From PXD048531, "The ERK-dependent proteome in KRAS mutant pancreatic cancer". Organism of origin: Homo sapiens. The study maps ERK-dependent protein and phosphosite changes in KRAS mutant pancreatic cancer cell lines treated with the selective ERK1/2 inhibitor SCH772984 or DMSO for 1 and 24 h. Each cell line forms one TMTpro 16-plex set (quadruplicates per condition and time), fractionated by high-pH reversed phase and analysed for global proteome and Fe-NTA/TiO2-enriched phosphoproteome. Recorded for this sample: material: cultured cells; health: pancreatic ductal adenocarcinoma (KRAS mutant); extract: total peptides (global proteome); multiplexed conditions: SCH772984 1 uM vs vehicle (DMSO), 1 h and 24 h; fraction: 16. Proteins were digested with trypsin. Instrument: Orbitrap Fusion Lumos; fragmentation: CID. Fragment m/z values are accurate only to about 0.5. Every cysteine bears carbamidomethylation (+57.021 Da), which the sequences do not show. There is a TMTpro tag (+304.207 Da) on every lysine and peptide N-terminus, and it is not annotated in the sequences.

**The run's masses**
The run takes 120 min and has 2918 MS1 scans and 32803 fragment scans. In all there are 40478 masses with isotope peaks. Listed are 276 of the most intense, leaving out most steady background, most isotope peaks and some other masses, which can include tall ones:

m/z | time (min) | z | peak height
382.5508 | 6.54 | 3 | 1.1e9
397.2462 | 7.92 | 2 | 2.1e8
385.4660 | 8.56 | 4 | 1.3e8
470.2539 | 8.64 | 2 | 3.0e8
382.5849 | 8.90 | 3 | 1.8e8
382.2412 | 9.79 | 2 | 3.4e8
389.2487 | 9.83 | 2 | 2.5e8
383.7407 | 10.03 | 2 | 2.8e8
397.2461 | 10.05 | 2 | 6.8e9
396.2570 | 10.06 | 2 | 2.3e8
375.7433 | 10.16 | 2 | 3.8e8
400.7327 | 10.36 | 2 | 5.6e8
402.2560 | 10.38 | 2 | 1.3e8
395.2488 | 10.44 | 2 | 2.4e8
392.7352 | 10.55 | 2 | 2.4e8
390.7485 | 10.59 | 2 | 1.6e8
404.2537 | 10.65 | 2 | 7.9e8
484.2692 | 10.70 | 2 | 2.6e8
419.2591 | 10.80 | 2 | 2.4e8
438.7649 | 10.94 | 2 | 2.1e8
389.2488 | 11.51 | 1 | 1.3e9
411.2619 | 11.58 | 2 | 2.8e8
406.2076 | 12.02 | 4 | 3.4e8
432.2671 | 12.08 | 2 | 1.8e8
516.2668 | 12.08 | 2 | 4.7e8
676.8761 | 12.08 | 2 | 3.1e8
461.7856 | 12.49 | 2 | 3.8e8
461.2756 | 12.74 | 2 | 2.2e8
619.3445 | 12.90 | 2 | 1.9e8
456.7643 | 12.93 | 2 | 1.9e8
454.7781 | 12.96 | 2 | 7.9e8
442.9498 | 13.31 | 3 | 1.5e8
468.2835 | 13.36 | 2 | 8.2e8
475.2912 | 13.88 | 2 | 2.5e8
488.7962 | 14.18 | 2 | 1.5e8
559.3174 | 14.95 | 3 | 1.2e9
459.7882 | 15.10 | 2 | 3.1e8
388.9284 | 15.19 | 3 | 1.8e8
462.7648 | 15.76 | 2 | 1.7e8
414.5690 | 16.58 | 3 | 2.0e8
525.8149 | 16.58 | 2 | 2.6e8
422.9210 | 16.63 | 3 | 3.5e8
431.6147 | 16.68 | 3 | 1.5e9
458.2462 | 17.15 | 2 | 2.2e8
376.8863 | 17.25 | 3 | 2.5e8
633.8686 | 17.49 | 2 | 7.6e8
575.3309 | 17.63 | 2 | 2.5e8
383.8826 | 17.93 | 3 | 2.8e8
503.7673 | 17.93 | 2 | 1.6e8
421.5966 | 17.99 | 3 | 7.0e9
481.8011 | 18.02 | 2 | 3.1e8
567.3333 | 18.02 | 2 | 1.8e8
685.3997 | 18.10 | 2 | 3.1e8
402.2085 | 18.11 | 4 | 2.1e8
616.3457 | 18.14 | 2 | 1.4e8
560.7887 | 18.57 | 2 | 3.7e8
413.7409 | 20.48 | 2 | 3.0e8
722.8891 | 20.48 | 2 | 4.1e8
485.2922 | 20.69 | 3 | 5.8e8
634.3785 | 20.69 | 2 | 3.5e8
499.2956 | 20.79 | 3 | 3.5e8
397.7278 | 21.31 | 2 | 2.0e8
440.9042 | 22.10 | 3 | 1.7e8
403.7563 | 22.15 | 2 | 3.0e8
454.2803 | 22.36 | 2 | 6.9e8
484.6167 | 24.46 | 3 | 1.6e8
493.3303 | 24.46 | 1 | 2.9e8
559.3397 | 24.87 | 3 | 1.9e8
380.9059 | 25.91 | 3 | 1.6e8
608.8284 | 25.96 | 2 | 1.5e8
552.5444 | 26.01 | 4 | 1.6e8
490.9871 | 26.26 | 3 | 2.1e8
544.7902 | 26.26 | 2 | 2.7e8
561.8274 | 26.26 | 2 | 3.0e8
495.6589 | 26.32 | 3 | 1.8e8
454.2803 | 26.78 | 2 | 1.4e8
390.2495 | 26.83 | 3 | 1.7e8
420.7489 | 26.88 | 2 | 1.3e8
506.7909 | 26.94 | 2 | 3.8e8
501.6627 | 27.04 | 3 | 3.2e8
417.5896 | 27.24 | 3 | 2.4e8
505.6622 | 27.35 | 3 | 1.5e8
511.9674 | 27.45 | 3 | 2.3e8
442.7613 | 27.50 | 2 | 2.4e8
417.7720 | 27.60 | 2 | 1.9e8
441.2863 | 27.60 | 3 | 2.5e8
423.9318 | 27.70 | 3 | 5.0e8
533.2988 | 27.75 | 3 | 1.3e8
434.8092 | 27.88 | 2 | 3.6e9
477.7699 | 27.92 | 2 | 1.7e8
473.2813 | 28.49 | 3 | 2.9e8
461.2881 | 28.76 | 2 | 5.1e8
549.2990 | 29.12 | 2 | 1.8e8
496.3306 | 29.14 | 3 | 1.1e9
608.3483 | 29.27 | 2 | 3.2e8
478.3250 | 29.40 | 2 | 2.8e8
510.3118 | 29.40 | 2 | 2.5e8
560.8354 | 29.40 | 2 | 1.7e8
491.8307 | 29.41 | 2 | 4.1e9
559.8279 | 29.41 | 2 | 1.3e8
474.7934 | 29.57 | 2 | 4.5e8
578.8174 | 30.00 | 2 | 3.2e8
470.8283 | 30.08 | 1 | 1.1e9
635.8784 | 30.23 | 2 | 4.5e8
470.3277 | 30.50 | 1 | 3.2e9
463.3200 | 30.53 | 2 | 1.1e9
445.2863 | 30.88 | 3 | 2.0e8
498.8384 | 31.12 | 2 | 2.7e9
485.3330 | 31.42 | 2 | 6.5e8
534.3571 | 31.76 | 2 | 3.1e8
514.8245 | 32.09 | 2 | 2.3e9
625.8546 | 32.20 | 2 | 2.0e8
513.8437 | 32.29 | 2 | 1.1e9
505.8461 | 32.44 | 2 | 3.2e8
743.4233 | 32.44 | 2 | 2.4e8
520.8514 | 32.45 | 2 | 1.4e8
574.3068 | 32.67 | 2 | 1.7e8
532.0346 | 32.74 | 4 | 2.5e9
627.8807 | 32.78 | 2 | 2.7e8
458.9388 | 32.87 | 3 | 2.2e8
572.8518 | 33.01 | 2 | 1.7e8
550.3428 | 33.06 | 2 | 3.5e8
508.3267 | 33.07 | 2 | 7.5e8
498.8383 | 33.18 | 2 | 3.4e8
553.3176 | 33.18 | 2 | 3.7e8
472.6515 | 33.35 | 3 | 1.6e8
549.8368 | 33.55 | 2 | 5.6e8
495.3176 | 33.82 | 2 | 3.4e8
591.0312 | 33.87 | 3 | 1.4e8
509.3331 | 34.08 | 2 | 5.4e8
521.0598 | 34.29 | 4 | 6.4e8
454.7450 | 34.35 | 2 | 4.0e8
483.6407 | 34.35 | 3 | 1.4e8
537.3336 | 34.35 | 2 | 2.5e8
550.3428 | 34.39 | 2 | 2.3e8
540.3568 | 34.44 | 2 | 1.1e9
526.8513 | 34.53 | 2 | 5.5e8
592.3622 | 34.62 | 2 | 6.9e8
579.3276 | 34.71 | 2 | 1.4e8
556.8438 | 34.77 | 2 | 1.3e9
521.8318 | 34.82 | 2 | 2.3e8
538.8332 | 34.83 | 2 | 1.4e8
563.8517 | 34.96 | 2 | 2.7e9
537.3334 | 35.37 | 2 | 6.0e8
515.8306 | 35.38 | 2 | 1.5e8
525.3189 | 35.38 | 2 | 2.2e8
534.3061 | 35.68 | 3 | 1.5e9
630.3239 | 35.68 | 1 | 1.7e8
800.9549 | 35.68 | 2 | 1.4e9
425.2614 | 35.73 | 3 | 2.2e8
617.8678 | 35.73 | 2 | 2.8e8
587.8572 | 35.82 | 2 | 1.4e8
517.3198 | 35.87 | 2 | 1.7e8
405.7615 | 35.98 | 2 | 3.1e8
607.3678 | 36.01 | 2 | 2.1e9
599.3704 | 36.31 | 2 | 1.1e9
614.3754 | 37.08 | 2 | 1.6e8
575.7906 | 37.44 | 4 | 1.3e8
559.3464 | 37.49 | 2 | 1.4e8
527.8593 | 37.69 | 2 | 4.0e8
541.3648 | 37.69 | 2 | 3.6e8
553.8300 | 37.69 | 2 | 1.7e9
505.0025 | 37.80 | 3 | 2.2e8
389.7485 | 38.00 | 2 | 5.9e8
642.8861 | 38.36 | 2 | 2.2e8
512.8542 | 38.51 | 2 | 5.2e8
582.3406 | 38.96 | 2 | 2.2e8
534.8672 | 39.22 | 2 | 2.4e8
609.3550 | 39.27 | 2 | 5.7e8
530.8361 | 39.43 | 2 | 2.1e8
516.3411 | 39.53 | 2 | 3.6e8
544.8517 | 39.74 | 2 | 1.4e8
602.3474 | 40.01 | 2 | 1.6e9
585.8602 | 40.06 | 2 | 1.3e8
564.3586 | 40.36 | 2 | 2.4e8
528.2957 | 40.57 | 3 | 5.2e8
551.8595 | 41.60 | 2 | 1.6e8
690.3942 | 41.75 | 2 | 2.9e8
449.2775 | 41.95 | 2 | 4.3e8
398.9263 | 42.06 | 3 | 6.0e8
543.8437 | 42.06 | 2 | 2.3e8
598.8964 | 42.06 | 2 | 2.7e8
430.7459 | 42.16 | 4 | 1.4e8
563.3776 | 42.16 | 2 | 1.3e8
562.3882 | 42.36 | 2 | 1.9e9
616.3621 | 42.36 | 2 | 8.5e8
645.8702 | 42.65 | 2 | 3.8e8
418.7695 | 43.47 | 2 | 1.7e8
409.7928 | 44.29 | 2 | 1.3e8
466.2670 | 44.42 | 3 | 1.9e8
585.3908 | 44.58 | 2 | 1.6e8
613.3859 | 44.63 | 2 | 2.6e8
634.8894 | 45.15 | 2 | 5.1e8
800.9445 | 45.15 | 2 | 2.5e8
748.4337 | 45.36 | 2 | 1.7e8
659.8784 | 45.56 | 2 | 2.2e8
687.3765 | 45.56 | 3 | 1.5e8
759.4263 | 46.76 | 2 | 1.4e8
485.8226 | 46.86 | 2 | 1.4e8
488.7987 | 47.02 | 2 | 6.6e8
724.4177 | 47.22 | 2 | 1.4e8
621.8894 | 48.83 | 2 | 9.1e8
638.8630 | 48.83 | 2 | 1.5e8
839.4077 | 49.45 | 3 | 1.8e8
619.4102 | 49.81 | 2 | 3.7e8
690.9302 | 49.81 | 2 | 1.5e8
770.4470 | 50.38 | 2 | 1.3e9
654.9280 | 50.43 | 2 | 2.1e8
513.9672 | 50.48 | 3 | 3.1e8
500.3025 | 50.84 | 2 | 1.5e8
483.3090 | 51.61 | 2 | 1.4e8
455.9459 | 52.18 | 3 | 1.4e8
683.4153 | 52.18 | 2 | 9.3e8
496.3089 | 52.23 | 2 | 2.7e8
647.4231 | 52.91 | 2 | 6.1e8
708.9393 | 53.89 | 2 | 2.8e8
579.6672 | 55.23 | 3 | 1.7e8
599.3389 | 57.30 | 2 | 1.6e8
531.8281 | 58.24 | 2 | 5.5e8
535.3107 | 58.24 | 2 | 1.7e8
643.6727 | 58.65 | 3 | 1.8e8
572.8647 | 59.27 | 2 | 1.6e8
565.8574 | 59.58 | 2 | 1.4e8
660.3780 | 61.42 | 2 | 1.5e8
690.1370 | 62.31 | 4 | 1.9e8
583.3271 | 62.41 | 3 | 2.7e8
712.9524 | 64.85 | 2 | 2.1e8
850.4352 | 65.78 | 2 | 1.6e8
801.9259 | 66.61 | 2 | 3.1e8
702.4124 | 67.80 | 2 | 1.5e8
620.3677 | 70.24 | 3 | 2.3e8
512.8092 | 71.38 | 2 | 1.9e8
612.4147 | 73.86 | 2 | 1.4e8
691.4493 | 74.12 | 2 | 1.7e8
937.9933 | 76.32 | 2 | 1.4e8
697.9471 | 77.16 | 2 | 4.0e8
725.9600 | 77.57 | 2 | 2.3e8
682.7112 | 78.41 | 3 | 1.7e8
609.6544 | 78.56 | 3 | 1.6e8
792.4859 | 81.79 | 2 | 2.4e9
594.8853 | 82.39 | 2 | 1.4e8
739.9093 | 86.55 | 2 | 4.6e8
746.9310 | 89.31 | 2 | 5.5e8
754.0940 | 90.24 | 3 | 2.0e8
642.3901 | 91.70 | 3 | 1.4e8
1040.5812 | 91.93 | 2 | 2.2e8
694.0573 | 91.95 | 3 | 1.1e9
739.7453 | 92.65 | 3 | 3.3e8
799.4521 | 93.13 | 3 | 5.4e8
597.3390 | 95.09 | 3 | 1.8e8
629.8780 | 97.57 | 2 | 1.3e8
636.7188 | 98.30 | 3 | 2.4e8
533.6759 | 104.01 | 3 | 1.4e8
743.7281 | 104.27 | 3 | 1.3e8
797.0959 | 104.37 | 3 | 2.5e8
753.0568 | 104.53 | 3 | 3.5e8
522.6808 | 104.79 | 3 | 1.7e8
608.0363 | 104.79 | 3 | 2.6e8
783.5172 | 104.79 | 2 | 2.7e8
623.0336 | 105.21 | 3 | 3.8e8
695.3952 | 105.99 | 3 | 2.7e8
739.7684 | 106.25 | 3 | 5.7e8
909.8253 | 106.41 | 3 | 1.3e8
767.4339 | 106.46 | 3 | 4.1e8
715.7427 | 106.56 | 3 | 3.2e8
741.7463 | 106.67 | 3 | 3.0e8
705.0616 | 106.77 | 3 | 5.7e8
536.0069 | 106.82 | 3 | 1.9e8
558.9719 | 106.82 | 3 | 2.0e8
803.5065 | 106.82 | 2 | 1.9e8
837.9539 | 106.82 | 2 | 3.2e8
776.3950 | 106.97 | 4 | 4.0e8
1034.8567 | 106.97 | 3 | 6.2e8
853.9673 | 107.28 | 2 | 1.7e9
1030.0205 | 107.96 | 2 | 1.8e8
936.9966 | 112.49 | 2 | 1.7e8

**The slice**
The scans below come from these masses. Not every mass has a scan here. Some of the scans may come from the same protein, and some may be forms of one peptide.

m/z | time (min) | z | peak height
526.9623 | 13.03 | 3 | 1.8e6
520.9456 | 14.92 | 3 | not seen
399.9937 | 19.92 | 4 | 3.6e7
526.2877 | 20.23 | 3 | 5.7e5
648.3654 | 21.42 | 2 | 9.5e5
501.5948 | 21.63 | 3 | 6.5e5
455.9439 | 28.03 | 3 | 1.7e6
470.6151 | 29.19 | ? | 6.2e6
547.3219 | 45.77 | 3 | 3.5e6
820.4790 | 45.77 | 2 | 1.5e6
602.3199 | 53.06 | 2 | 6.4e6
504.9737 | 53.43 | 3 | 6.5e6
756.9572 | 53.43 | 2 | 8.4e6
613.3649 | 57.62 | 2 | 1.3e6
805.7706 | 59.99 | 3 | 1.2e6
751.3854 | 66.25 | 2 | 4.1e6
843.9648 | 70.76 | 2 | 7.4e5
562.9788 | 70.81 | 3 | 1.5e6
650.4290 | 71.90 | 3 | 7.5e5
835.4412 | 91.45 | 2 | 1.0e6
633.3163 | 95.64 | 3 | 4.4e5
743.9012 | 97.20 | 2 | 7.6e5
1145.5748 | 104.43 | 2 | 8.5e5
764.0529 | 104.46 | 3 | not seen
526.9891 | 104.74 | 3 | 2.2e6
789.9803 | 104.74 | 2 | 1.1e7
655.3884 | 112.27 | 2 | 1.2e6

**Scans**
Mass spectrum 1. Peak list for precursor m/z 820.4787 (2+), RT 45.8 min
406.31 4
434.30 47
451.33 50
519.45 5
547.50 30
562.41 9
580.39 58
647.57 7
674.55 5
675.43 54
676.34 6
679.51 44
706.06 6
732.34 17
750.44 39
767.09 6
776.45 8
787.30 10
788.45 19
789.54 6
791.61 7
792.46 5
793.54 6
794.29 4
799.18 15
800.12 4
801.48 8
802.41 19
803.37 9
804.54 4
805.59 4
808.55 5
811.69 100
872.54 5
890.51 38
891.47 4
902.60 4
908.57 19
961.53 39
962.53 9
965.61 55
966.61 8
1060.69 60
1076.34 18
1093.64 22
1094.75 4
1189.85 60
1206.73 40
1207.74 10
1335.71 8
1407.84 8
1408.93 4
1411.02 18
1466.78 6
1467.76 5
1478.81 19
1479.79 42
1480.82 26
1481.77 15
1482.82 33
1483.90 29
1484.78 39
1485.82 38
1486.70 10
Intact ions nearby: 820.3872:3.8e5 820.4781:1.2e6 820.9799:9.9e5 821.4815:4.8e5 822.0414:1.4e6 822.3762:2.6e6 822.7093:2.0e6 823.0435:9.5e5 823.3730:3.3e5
Explained peaks: 451.33 y1 | 580.39 y2 | 679.51 y3 | 750.44 y4 | 908.57 y6 | 965.61 y7 | 1093.64 y8 | 1206.73 y9 | 434.30 b1 | 675.43 b3 | 732.34 b4 | 890.51 b6 | 961.53 b7 | 1060.69 b8 | 562.41 y2-H2O | 801.48 b5-H2O | 802.41 b5-NH3 | 872.54 b6-H2O | 406.31 a1 | 519.45 a2 | 647.57 a3 | 547.50 y8++ or b2 | 811.69 parent-H2O++ | 676.34 b3 isotope | 803.37 b5-NH3 isotope | 962.53 b7 isotope | 966.61 y7 isotope | 1094.75 y8 isotope | 1207.74 y9 isotope
Peptide call: ELQGSAAVEK, probability 0.99
Source protein: Monoacylglycerol lipase ABHD6 (ABHD6, Q9BV23)

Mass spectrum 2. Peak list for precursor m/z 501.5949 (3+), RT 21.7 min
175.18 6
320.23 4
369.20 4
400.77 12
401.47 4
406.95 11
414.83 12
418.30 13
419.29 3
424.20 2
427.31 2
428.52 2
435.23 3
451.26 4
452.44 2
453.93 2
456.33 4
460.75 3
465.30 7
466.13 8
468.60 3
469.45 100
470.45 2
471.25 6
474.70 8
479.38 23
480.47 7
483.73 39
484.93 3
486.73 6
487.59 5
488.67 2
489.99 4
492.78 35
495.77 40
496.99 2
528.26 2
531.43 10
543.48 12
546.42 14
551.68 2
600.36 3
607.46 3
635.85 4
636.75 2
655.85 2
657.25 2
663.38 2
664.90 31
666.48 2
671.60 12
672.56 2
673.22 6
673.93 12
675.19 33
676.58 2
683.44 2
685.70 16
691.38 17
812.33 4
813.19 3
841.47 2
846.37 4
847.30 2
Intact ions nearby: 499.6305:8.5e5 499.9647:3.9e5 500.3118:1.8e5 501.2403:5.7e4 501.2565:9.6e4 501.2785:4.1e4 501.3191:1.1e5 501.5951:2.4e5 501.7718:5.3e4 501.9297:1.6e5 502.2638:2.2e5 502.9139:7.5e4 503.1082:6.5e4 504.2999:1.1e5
Explained peaks: 175.18 y1 | 546.42 y4 | 675.19 y5 | 812.33 y6 | 406.95 y6++ | 486.73 y7++ | 531.43 b2 | 691.38 b3 | 414.83 b4++ | 479.38 b5++ | 607.46 b7++ | 664.90 b8++ | 663.38 a3 | 418.30 y3 or b1 | 543.48 y8++ or b6++ | 495.77 parent-H2O+++
Peptide call: ILCHEQQDR, probability 0.99
Source protein: Serine/threonine-protein kinase 16 (STK16, O75716)

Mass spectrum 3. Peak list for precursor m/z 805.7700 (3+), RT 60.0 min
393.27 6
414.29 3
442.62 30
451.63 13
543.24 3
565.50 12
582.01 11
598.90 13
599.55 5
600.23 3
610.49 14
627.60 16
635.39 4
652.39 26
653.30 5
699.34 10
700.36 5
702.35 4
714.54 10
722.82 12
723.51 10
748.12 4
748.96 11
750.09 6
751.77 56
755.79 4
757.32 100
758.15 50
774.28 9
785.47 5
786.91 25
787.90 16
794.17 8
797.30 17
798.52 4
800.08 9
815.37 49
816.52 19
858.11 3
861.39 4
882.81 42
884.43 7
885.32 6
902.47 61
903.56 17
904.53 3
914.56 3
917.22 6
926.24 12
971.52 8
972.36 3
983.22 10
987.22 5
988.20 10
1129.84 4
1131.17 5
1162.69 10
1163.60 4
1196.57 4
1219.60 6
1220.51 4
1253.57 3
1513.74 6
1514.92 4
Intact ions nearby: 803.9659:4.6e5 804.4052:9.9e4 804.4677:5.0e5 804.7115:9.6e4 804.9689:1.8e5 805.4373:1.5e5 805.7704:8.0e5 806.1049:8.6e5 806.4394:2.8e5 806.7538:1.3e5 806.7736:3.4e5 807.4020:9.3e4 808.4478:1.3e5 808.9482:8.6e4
Explained peaks: 565.50 y2 | 652.39 y3 | 815.37 y4 | 914.56 y5 | 971.52 y6 | 1196.57 y8 | 598.90 y8++ | 1253.57 y9 | 627.60 y9++ | 1513.74 y11 | 757.32 y11++ | 702.35 b3 | 902.47 b5 | 1162.69 b7 | 582.01 b7++ | 1219.60 b8 | 610.49 b8++ | 722.82 b10++ | 751.77 b11++ | 882.81 b13++ | 926.24 b14++ | 983.22 b15++ | 635.39 y3-NH3 | 785.47 b4-H2O | 917.22 b14-H2O++ | 414.29 a1 | 451.63 b5++ or y1 | 800.08 parent-H2O+++ | 653.30 y3 isotope | 816.52 y4 isotope | 903.56 b5 isotope | 972.36 y6 isotope | 1163.60 b7 isotope | 1220.51 b8 isotope | 1514.92 y11 isotope
Peptide call: HPYTVPYGPQGVYSNK, probability 0.99
Source protein: Tyrosine-protein phosphatase non-receptor type 14 (PTPN14, Q15678)

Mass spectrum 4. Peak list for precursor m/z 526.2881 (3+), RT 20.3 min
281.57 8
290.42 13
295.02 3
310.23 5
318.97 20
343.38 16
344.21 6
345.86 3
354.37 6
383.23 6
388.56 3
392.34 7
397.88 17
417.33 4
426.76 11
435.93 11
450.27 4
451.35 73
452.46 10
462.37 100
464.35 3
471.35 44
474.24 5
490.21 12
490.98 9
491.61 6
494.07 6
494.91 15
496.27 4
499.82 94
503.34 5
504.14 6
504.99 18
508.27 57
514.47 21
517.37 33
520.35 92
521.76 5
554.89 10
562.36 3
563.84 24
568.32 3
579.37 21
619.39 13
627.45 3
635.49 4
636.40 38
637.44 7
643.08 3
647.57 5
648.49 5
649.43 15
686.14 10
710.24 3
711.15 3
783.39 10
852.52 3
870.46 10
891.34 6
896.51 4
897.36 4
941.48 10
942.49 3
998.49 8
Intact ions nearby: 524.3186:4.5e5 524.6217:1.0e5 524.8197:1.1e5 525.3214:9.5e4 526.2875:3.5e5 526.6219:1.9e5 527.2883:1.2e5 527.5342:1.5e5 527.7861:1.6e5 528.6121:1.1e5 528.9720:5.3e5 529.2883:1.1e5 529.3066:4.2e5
Explained peaks: 451.35 y1 | 579.37 y2 | 290.42 y2++ | 636.40 y3 | 318.97 y3++ | 354.37 y4++ | 397.88 y5++ | 462.37 y6++ | 783.39 b4 | 392.34 b4++ | 870.46 b5 | 435.93 b5++ | 941.48 b6 | 471.35 b6++ | 998.49 b7 | 499.82 b7++ | 562.36 y2-NH3 | 619.39 y3-NH3 | 383.23 b4-H2O++ | 426.76 b5-H2O++ | 520.35 parent-H2O+++ | 452.46 y1 isotope | 637.44 y3 isotope | 942.49 b6 isotope
Peptide call: M[Oxidation]TTESAGQK, probability 0.99
Source protein: Fanconi anemia core complex-associated protein 100 (FAAP100, Q0VG06)

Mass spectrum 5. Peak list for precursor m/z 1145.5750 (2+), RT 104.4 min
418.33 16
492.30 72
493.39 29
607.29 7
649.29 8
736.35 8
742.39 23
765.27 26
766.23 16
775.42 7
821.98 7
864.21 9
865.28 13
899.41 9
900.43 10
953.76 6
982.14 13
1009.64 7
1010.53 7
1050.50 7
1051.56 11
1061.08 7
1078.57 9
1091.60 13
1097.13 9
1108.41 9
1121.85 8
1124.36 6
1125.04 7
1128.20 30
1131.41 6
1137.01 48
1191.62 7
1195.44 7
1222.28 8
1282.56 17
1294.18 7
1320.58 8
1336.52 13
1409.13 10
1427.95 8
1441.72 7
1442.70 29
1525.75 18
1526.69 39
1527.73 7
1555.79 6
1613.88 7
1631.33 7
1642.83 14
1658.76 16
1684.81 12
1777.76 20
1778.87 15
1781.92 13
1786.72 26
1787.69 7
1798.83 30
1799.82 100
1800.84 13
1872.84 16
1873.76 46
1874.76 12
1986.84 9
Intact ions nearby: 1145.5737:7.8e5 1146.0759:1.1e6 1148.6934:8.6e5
Explained peaks: 492.30 y4 | 607.29 y5 | 765.27 y7 | 1050.50 y9 | 1441.72 y13 | 1872.84 y18 | 418.33 b1 | 649.29 b4 | 736.35 b5 | 1009.64 b7 | 1525.75 b12 | 1798.83 b15 | 1078.57 b8-H2O | 1137.01 parent-H2O++ | 493.39 y4 isotope | 766.23 y7 isotope
Peptide call: LSGSSLCSGSWVSADGFLR, probability 0.99
Source protein: Pre-mRNA-processing factor 40 homolog A (PRPF40A, O75400)

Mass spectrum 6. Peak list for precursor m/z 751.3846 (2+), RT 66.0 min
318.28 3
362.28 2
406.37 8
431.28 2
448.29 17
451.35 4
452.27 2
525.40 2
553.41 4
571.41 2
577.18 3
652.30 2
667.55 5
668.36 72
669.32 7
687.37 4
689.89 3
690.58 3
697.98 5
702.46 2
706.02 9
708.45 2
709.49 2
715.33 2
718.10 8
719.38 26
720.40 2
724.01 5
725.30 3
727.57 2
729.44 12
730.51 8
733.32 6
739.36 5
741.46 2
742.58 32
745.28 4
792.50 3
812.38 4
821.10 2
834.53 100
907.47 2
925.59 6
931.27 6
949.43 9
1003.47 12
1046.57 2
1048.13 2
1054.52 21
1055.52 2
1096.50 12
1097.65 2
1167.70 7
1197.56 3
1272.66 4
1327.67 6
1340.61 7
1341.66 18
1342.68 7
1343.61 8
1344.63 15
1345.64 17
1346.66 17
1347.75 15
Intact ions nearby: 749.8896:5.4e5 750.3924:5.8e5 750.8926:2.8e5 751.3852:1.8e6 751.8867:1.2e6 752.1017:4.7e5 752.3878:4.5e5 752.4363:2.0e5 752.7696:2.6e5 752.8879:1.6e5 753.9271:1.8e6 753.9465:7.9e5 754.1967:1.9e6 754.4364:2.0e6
Explained peaks: 448.29 y3 | 577.18 y4 | 690.58 y5 | 834.53 y7 | 949.43 y8 | 1096.50 y9 | 406.37 b1 | 553.41 b2 | 668.36 b3 | 725.30 b4 | 812.38 b5 | 925.59 b6 | 1054.52 b7 | 1167.70 b8 | 1327.67 b9 | 318.28 y2-NH3 | 431.28 y3-NH3 | 708.45 b4-NH3 | 907.47 b6-H2O | 525.40 a2 | 742.58 parent-H2O++ | 669.32 b3 isotope | 1055.52 b7 isotope | 1097.65 y9 isotope
Peptide call: TFN[Deamidated]GSIELCR, probability 0.99
Source protein: Rho guanine nucleotide exchange factor 2 (ARHGEF2, Q92974)

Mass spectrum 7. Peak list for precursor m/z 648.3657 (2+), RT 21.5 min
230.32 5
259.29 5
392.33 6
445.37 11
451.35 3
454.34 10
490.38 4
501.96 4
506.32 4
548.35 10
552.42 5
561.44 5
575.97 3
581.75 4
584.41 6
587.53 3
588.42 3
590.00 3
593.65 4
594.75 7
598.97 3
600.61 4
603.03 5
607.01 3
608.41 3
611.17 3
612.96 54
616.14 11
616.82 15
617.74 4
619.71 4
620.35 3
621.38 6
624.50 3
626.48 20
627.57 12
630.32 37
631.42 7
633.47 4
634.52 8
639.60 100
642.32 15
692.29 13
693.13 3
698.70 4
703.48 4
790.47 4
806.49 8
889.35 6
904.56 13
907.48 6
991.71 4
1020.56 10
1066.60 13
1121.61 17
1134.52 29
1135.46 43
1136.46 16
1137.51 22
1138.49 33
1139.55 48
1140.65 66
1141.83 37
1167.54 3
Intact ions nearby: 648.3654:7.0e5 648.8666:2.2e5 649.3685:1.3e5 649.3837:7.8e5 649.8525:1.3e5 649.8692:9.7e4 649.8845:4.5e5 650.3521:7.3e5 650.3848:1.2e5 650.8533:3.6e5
Explained peaks: 490.38 y4 | 703.48 y6 | 790.47 y7 | 904.56 y8 | 392.33 b1 | 506.32 b2 | 692.29 b4 | 806.49 b5 | 907.48 b6 | 1020.56 b7 | 1121.61 b8 | 889.35 b6-H2O | 639.60 parent-H2O++ | 693.13 b4 isotope
Peptide call: SNSVNTITR, probability 0.99
Source protein: Centrosomal protein of 152 kDa (CEP152, O94986)

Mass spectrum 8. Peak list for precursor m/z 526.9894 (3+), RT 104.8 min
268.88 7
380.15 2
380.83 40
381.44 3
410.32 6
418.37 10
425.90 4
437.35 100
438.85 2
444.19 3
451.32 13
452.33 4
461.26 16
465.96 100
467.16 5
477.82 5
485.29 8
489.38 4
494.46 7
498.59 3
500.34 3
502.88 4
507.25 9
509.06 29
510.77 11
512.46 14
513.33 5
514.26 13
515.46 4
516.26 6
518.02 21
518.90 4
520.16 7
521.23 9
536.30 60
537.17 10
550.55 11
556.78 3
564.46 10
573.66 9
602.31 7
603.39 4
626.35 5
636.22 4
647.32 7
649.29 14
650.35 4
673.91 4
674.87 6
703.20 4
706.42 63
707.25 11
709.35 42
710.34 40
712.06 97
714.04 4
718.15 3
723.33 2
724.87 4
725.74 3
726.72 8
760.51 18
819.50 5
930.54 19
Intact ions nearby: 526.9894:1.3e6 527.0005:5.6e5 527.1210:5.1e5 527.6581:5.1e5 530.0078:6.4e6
Explained peaks: 536.30 y4 | 649.29 y5 | 706.42 y6 | 819.50 y7 | 410.32 y7++ | 418.37 b1 | 760.51 b4 | 380.83 b4++ | 437.35 b5++ | 930.54 b6 | 465.96 b6++ | 521.23 parent-H2O+++ | 537.17 y4 isotope | 650.35 y5 isotope | 707.25 y6 isotope
Peptide call: ITQLLGLPTYR, probability 0.99
Source protein: Tubulin-specific chaperone D (TBCD, Q9BTW9)

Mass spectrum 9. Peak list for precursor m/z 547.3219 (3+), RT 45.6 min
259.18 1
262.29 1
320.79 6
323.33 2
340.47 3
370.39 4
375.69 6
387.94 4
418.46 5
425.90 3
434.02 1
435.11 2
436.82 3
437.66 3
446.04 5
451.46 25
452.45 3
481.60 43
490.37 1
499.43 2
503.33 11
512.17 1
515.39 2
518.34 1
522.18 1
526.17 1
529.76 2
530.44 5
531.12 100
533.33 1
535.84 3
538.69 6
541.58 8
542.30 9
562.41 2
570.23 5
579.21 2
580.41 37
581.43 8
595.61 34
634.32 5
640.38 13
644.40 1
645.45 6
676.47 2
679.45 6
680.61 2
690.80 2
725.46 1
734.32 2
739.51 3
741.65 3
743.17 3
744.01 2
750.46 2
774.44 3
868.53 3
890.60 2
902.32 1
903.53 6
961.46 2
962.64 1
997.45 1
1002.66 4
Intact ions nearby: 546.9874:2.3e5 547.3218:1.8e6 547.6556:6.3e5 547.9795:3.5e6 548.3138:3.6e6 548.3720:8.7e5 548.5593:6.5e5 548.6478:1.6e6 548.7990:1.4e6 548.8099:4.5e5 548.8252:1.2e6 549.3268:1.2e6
The same neutral mass as scan 1, in a different charge state and at about the same time. Recurring here: that scan's b7, y1, y2 and y3.
Explained peaks: 451.46 y1 | 580.41 y2 | 679.45 y3 | 961.46 b7 | 481.60 b7++ | 531.12 b8++ | 595.61 b9++ | 541.58 parent-H2O+++ | 452.45 y1 isotope | 581.43 y2 isotope | 680.61 y3 isotope | 962.64 b7 isotope
Peptide call: ELQGSAAVEK, probability 0.99
Source protein: Monoacylglycerol lipase ABHD6 (ABHD6, Q9BV23)

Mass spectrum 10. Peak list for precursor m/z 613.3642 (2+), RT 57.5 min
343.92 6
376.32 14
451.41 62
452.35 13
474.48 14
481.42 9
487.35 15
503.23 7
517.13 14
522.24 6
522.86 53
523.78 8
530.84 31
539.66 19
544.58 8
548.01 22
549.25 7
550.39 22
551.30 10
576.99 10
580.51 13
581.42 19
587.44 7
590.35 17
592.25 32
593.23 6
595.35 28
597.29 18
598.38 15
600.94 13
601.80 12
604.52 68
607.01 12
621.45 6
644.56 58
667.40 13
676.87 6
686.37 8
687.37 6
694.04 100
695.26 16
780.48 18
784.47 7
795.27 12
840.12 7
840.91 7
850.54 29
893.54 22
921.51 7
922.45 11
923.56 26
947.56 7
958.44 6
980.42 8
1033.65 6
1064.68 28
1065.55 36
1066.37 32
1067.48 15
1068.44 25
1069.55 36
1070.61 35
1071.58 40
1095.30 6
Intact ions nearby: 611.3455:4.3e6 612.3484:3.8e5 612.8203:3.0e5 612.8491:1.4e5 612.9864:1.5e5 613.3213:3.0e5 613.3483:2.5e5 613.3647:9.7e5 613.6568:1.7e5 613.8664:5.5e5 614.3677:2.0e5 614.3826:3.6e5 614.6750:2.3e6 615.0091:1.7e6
Explained peaks: 850.54 y7 | 376.32 b1 | 667.40 b3 | 780.48 b4 | 893.54 b5 | 980.42 b6 | 1033.65 b7-H2O | 604.52 parent-H2O++
Peptide call: AYQLLSAR, probability 0.90
Source protein: Solute carrier family 52, riboflavin transporter, member 2 (SLC52A2, Q9HAB3)

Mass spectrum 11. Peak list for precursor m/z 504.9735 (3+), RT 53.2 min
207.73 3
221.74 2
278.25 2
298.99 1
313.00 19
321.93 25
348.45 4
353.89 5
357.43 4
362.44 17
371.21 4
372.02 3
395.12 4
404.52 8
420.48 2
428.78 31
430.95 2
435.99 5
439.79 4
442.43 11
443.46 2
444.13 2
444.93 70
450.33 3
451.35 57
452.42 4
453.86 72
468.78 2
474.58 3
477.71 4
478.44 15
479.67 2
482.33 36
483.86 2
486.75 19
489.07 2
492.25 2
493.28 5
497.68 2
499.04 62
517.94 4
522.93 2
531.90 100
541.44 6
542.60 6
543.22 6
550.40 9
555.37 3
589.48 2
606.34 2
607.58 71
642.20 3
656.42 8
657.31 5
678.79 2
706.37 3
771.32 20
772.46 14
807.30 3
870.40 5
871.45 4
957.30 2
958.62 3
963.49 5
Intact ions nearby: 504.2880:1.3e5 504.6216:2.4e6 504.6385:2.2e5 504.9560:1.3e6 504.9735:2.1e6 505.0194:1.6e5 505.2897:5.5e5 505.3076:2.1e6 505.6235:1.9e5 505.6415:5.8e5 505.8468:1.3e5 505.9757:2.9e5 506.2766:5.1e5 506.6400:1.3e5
Explained peaks: 451.35 y1 | 550.40 y2 | 607.58 y3 | 453.86 b5++ | 963.49 b6 | 482.33 b6++ | 531.90 b7++ | 589.48 y3-H2O | 444.93 b5-H2O++ | 404.52 y5++ or b4++ | 499.04 parent-H2O+++ | 452.42 y1 isotope
Peptide call: ICQTVGVK, probability 0.99
Source protein: Tubulin-specific chaperone D (TBCD, Q9BTW9)

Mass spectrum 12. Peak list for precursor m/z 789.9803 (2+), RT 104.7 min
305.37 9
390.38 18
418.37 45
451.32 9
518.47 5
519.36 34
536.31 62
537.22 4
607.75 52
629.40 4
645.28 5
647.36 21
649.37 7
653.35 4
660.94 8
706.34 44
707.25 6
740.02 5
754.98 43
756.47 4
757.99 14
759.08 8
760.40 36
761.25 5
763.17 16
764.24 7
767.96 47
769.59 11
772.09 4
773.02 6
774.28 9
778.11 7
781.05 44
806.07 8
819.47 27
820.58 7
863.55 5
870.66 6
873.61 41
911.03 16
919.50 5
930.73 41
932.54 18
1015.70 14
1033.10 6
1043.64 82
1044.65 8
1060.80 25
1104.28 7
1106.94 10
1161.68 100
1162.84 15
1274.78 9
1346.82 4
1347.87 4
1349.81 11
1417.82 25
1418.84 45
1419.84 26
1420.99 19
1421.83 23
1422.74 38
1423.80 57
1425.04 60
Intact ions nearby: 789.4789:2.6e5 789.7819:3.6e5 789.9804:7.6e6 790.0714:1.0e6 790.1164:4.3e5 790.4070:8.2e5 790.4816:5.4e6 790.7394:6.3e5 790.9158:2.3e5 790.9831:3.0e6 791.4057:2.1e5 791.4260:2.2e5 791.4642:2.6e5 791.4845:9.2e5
The same neutral mass as scan 8, in a different charge state and at about the same time. Recurring here: scan 8's b1, b4, b6, y4, y5, y6 and y7.
Explained peaks: 536.31 y4 | 649.37 y5 | 706.34 y6 | 819.47 y7 | 932.54 y8 | 1060.80 y9 | 1161.68 y10 | 418.37 b1 | 519.36 b2 | 647.36 b3 | 760.40 b4 | 873.61 b5 | 930.73 b6 | 1043.64 b7 | 518.47 y4-H2O | 629.40 b3-H2O | 390.38 a1 | 1015.70 a7 | 781.05 parent-H2O++ | 537.22 y4 isotope | 707.25 y6 isotope | 761.25 b4 isotope | 820.58 y7 isotope | 1044.65 b7 isotope | 1162.84 y10 isotope
Peptide call: ITQLLGLPTYR, probability 0.99
Source protein: Tubulin-specific chaperone D (TBCD, Q9BTW9)

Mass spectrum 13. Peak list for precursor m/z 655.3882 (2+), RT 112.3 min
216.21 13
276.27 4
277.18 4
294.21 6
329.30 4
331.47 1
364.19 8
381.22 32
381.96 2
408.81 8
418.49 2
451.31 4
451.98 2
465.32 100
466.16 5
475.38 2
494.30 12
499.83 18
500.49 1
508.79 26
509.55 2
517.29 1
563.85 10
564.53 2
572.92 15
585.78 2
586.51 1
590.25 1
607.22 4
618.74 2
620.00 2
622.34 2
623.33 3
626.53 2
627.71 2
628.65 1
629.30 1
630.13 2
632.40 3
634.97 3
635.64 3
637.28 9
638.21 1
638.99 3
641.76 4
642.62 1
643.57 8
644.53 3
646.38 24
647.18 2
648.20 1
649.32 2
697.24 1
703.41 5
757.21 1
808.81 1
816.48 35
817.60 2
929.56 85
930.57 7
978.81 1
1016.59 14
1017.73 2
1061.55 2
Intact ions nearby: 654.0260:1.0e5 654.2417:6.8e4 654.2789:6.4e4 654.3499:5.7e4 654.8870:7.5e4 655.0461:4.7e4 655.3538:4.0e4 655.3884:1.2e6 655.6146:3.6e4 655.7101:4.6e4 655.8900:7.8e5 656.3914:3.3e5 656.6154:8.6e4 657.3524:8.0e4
Explained peaks: 294.21 y2 | 381.22 y3 | 494.30 y4 | 607.22 y5 | 816.48 b5 | 929.56 b6 | 1016.59 b7 | 277.18 y2-NH3 | 364.19 y3-NH3 | 646.38 parent-H2O++ | 817.60 b5 isotope | 930.57 b6 isotope | 1017.73 b7 isotope
Peptide call: LGDLLISQF, probability 0.99
Source protein: Rho guanine nucleotide exchange factor 2 (ARHGEF2, Q92974)

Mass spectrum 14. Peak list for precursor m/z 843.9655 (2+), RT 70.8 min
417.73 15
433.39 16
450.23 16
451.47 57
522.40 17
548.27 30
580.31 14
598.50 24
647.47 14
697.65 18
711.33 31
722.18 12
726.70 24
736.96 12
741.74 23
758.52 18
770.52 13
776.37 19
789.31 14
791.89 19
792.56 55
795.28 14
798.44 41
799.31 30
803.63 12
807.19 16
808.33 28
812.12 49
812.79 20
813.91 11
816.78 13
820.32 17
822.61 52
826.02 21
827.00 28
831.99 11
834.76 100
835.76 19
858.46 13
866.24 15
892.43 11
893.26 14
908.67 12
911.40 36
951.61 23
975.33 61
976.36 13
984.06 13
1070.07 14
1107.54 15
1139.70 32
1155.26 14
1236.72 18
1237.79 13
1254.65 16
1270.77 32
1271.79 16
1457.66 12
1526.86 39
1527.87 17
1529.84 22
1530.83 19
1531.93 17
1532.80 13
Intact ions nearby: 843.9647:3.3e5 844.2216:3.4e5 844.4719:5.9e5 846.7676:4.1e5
Explained peaks: 451.47 y1 | 580.31 y2 | 711.33 y3 | 911.40 y5 | 1139.70 y7 | 1254.65 y8 | 433.39 b1 | 548.27 b2 | 647.47 b3 | 776.37 b4 | 1107.54 b7 | 758.52 b4-H2O | 1236.72 b8 or y8-H2O | 834.76 parent-H2O++
Peptide call: QDVESLMEK, probability 0.99
Source protein: Coiled-coil domain-containing protein 91 (CCDC91, Q7Z6B0)

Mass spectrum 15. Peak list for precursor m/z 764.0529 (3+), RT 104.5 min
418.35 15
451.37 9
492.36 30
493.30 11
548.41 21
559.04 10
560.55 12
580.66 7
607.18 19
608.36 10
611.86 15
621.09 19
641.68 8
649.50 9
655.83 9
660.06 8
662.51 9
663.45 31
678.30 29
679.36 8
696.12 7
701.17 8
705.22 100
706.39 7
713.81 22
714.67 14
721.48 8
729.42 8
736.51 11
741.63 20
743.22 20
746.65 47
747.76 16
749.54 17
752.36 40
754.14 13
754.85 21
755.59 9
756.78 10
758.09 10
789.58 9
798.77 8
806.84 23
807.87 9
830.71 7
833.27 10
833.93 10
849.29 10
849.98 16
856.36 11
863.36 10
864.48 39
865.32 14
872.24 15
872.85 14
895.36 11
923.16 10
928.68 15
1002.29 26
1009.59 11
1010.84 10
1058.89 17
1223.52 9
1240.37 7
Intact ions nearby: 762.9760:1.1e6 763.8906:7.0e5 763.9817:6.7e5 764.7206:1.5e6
The same neutral mass as scan 5, in a different charge state and at about the same time. Shared peaks include that scan's b1, b4, b5, b7, y4 and y5.
Explained peaks: 492.36 y4 | 607.18 y5 | 678.30 y6 | 864.48 y8 | 641.68 y12++ | 721.48 y13++ | 418.35 b1 | 649.50 b4 | 736.51 b5 | 1009.59 b7 | 621.09 b10++ | 713.81 b11++ | 806.84 b13++ | 1002.29 b17++ | 1058.89 b18++ | 705.22 b11-H2O++ | 493.30 y4 isotope | 608.36 y5 isotope | 679.36 y6 isotope | 865.32 y8 isotope
Peptide call: LSGSSLCSGSWVSADGFLR, probability 0.99
Source protein: Pre-mRNA-processing factor 40 homolog A (PRPF40A, O75400)

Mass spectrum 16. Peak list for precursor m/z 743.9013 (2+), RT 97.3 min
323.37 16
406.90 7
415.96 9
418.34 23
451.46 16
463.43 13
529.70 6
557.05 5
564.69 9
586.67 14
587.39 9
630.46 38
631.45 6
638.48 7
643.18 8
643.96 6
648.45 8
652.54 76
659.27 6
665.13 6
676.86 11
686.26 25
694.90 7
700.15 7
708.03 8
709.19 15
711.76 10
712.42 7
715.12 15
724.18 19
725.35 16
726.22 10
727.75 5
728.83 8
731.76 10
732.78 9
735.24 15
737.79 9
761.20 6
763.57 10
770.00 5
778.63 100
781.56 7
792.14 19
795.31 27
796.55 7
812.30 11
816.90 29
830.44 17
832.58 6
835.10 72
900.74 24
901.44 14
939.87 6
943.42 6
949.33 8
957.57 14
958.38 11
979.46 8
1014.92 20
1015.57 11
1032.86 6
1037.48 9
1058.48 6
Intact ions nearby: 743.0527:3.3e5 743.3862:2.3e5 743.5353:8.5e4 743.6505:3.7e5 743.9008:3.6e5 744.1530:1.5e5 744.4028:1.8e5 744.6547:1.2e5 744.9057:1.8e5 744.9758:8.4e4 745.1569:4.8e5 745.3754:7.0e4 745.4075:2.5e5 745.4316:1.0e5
Explained peaks: no ion series assigned
Peptide call: unassigned

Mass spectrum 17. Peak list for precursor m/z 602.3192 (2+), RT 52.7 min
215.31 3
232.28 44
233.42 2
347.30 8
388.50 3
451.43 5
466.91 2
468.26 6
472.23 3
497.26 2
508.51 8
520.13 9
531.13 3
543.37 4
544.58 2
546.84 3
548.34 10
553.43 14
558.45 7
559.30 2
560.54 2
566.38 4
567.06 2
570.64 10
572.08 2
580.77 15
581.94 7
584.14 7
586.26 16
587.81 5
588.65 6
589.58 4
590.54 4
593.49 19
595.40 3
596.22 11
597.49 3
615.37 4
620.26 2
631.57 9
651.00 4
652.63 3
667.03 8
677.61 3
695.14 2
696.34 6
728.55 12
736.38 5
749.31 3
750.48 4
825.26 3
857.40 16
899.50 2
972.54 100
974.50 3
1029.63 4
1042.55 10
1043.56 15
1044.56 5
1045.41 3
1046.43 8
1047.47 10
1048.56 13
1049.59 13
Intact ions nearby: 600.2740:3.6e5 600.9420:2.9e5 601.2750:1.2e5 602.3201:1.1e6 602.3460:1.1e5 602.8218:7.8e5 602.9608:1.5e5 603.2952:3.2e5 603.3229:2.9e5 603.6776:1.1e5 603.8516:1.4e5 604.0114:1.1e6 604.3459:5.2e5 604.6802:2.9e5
Explained peaks: 232.28 y2 | 347.30 y3 | 736.38 y6 | 615.37 b2 | 728.55 b3 | 972.54 b5 | 1029.63 b6 | 215.31 y2-NH3 | 597.49 b2-H2O | 593.49 parent-H2O++
Peptide call: YFIEDGR, probability 0.95
Source protein: Neural cell adhesion molecule L1 (L1CAM, P32004)

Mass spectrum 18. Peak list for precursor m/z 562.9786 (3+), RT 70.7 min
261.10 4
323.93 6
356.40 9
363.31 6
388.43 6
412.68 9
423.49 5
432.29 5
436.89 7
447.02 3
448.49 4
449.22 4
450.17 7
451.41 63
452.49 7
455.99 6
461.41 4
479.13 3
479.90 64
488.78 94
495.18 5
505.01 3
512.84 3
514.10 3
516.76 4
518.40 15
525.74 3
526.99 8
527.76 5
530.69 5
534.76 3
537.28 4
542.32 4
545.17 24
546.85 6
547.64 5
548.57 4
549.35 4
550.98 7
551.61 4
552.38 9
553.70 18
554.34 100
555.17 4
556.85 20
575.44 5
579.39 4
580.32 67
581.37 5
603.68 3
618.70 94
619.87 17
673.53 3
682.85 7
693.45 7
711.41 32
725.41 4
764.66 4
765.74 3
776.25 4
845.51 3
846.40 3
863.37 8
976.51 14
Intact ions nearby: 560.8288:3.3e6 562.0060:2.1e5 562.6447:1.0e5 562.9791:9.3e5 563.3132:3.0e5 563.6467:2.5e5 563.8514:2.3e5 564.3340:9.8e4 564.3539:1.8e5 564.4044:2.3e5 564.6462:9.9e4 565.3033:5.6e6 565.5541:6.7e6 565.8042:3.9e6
Same neutral mass as scan 14, in a different charge state and at about the same time. Recurring here: scan 14's y1, y2 and y3.
Explained peaks: 451.41 y1 | 580.32 y2 | 711.41 y3 | 356.40 y3++ | 412.68 y4++ | 863.37 b5 | 976.51 b6 | 488.78 b6++ | 554.34 b7++ | 618.70 b8++ | 479.90 b6-H2O++ | 545.17 b7-H2O++ | 452.49 y1 isotope | 581.37 y2 isotope
Peptide call: QDVESLMEK, probability 0.99
Source protein: Coiled-coil domain-containing protein 91 (CCDC91, Q7Z6B0)

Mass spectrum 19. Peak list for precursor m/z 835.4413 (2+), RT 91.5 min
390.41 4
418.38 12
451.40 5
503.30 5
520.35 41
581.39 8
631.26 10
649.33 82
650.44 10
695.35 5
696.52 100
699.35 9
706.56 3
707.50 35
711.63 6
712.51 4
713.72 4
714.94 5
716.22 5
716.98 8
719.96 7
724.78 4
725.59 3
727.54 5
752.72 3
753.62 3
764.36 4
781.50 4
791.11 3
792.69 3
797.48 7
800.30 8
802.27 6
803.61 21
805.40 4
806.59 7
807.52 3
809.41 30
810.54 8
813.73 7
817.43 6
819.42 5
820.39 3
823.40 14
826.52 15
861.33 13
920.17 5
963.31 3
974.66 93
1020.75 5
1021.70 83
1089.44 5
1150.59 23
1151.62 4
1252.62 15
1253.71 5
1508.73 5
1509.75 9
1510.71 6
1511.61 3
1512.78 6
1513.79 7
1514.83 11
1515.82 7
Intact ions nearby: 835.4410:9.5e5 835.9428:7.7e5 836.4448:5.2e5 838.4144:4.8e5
Explained peaks: 520.35 y4 | 649.33 y5 | 764.36 y6 | 861.33 y7 | 974.66 y8 | 1252.62 y10 | 418.38 b1 | 581.39 b2 | 696.52 b3 | 809.41 b4 | 1021.70 b6 | 1150.59 b7 | 503.30 y4-NH3 | 631.26 y5-H2O | 390.41 a1 | 781.50 a4 | 826.52 parent-H2O++ | 650.44 y5 isotope | 810.54 b4 isotope | 1151.62 b7 isotope | 1253.71 y10 isotope
Peptide call: LYDLPDEPFTR, probability 0.99
Source protein: Ankyrin repeat domain-containing protein 27 (ANKRD27, Q96NW4)

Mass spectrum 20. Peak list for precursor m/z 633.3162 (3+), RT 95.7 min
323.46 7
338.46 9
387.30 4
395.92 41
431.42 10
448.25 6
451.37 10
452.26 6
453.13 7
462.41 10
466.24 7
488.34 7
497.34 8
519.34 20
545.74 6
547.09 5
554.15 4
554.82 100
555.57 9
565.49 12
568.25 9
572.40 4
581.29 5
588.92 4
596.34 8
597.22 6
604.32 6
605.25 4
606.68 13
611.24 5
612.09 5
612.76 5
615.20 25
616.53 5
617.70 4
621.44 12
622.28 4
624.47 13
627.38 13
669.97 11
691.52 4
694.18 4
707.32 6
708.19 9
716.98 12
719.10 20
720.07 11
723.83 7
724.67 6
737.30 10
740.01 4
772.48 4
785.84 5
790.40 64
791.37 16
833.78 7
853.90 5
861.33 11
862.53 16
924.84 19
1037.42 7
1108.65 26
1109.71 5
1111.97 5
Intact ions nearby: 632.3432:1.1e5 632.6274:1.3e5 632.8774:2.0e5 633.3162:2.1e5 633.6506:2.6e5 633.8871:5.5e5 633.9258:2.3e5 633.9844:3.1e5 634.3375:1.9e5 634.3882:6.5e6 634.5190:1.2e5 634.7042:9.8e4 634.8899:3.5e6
Explained peaks: 466.24 y3 | 565.49 y4 | 790.40 y6 | 395.92 y6++ | 861.33 y7 | 431.42 y7++ | 488.34 y8++ | 581.29 y9++ | 737.30 b3 | 462.41 b4++ | 1037.42 b5 | 519.34 b5++ | 1108.65 b6 | 554.82 b6++ | 716.98 b9++ | 862.53 b11++ | 448.25 y3-H2O | 604.32 b2-H2O | 627.38 parent-H2O+++ | 791.37 y6 isotope | 1109.71 b6 isotope
Peptide call: WMDWNAPQVQYR, probability 0.99
Source protein: Neural cell adhesion molecule L1 (L1CAM, P32004)

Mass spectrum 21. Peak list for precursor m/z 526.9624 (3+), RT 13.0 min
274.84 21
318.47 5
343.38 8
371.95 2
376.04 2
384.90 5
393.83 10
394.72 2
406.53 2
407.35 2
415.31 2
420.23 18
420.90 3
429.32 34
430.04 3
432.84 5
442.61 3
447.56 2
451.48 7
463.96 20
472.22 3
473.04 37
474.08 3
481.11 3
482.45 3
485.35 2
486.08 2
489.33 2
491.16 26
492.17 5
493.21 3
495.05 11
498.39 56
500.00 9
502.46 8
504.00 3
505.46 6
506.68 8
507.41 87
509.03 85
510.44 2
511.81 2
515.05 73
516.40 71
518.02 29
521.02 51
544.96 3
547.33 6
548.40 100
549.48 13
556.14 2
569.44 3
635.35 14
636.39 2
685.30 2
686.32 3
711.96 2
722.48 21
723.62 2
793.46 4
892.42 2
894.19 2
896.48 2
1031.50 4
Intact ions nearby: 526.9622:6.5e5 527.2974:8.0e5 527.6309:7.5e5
Explained peaks: 451.48 y1 | 548.40 y2 | 274.84 y2++ | 635.35 y3 | 722.48 y4 | 793.46 y5 | 505.46 y7++ | 569.44 y8++ | 343.38 b3++ | 393.83 b4++ | 429.32 b5++ | 473.04 b6++ | 1031.50 b7 | 516.40 b7++ | 420.23 b5-H2O++ | 463.96 b6-H2O++ | 507.41 b7-H2O++ | 521.02 parent-H2O+++ | 549.48 y2 isotope | 636.39 y3 isotope | 723.62 y4 isotope
Peptide call: HQDTASSPK, probability 0.99
Source protein: Rho GTPase-activating protein 12 (ARHGAP12, Q8IWW6)

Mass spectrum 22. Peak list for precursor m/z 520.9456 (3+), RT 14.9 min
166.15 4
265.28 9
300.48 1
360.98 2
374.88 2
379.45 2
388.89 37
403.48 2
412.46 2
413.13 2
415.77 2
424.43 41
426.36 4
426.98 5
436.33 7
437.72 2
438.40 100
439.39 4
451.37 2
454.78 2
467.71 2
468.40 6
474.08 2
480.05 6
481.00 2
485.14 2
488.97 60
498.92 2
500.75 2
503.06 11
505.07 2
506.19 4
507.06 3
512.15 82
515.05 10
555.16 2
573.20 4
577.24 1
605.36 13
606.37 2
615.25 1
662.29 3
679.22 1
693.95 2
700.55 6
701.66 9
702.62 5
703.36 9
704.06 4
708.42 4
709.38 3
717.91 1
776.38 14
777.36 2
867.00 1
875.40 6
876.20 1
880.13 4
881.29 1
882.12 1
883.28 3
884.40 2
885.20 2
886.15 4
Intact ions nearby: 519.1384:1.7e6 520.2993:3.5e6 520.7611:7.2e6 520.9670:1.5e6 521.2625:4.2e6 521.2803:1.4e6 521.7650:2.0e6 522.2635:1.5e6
Explained peaks: no ion series assigned
Peptide call: no confident match

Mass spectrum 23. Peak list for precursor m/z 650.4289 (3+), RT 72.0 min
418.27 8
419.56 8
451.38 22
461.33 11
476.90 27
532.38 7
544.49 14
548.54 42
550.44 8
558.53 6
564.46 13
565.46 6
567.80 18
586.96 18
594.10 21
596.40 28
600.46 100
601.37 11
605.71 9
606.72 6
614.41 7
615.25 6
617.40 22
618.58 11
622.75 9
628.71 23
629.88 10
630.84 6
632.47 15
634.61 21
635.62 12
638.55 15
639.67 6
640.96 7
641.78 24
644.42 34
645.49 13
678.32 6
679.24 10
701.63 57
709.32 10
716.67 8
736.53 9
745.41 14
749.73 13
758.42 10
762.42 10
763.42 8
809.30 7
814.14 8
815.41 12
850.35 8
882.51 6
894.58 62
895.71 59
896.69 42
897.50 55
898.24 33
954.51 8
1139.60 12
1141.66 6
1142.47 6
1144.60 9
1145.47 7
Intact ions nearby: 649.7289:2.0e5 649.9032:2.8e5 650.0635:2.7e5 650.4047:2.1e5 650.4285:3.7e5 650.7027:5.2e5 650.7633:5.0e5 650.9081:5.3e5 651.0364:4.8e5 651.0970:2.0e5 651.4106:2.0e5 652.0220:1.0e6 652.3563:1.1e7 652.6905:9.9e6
Explained peaks: 451.38 y1 | 548.54 y2 | 567.80 y5++ | 596.40 y6++ | 532.38 b2 | 758.42 b4 | 815.41 b5 | 701.63 b8++ | 894.58 b6-H2O | 617.40 a3 | 644.42 parent-H2O+++
Peptide call: NLLLGPGKPK, probability 0.98
Source protein: Transcription factor Gibbin (AHDC1, Q5TGY3)

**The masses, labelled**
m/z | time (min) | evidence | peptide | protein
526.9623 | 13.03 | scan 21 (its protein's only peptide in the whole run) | HQDTASSPK | ARHGAP12 (rests on one peptide)
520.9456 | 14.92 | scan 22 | unknown | -
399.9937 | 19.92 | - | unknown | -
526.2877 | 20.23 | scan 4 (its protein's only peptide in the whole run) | M[Oxidation]TTESAGQK | FAAP100 (rests on one peptide)
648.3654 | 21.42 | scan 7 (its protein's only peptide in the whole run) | SNSVNTITR | CEP152 (rests on one peptide)
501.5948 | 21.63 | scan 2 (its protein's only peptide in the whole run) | ILCHEQQDR | STK16 (rests on one peptide)
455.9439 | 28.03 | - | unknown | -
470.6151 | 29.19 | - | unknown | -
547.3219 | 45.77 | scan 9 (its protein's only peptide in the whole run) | ELQGSAAVEK | ABHD6 (rests on one peptide)
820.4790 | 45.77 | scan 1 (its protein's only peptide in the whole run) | ELQGSAAVEK | ABHD6 (rests on one peptide)
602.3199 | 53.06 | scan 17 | YFIEDGR | L1CAM
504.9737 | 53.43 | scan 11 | ICQTVGVK | TBCD
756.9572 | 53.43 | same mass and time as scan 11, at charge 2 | ICQTVGVK | TBCD
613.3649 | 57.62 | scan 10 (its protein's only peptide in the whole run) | AYQLLSAR | SLC52A2 (rests on one peptide)
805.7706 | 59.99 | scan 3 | HPYTVPYGPQGVYSNK | PTPN14
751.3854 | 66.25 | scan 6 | TFN[Deamidated]GSIELCR | ARHGEF2
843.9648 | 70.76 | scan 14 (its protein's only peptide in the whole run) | QDVESLMEK | CCDC91 (rests on one peptide)
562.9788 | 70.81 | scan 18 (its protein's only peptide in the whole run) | QDVESLMEK | CCDC91 (rests on one peptide)
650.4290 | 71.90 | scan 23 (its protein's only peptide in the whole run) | NLLLGPGKPK | AHDC1 (rests on one peptide)
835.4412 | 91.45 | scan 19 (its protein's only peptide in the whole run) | LYDLPDEPFTR | ANKRD27 (rests on one peptide)
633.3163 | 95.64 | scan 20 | WMDWNAPQVQYR | L1CAM
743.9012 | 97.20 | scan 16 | unknown | -
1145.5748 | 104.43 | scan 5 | LSGSSLCSGSWVSADGFLR | PRPF40A
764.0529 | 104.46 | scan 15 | LSGSSLCSGSWVSADGFLR | PRPF40A
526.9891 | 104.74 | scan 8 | ITQLLGLPTYR | TBCD
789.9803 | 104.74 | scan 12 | ITQLLGLPTYR | TBCD
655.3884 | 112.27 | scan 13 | LGDLLISQF | ARHGEF2

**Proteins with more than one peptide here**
- Scans 6 and 13: 2 peptides of Rho guanine nucleotide exchange factor 2 (ARHGEF2, Q92974). These scans cover residues 318-326 and 707-716 of its 986 residues.
- Scans 8, 11 and 12: 2 peptides of Tubulin-specific chaperone D (TBCD, Q9BTW9). These scans cover residues 825-832 and 969-979 of its 1192 residues.
- Scans 17 and 20: 2 peptides of Neural cell adhesion molecule L1 (L1CAM, P32004). These scans cover residues 569-575 and 740-751 of its 1257 residues.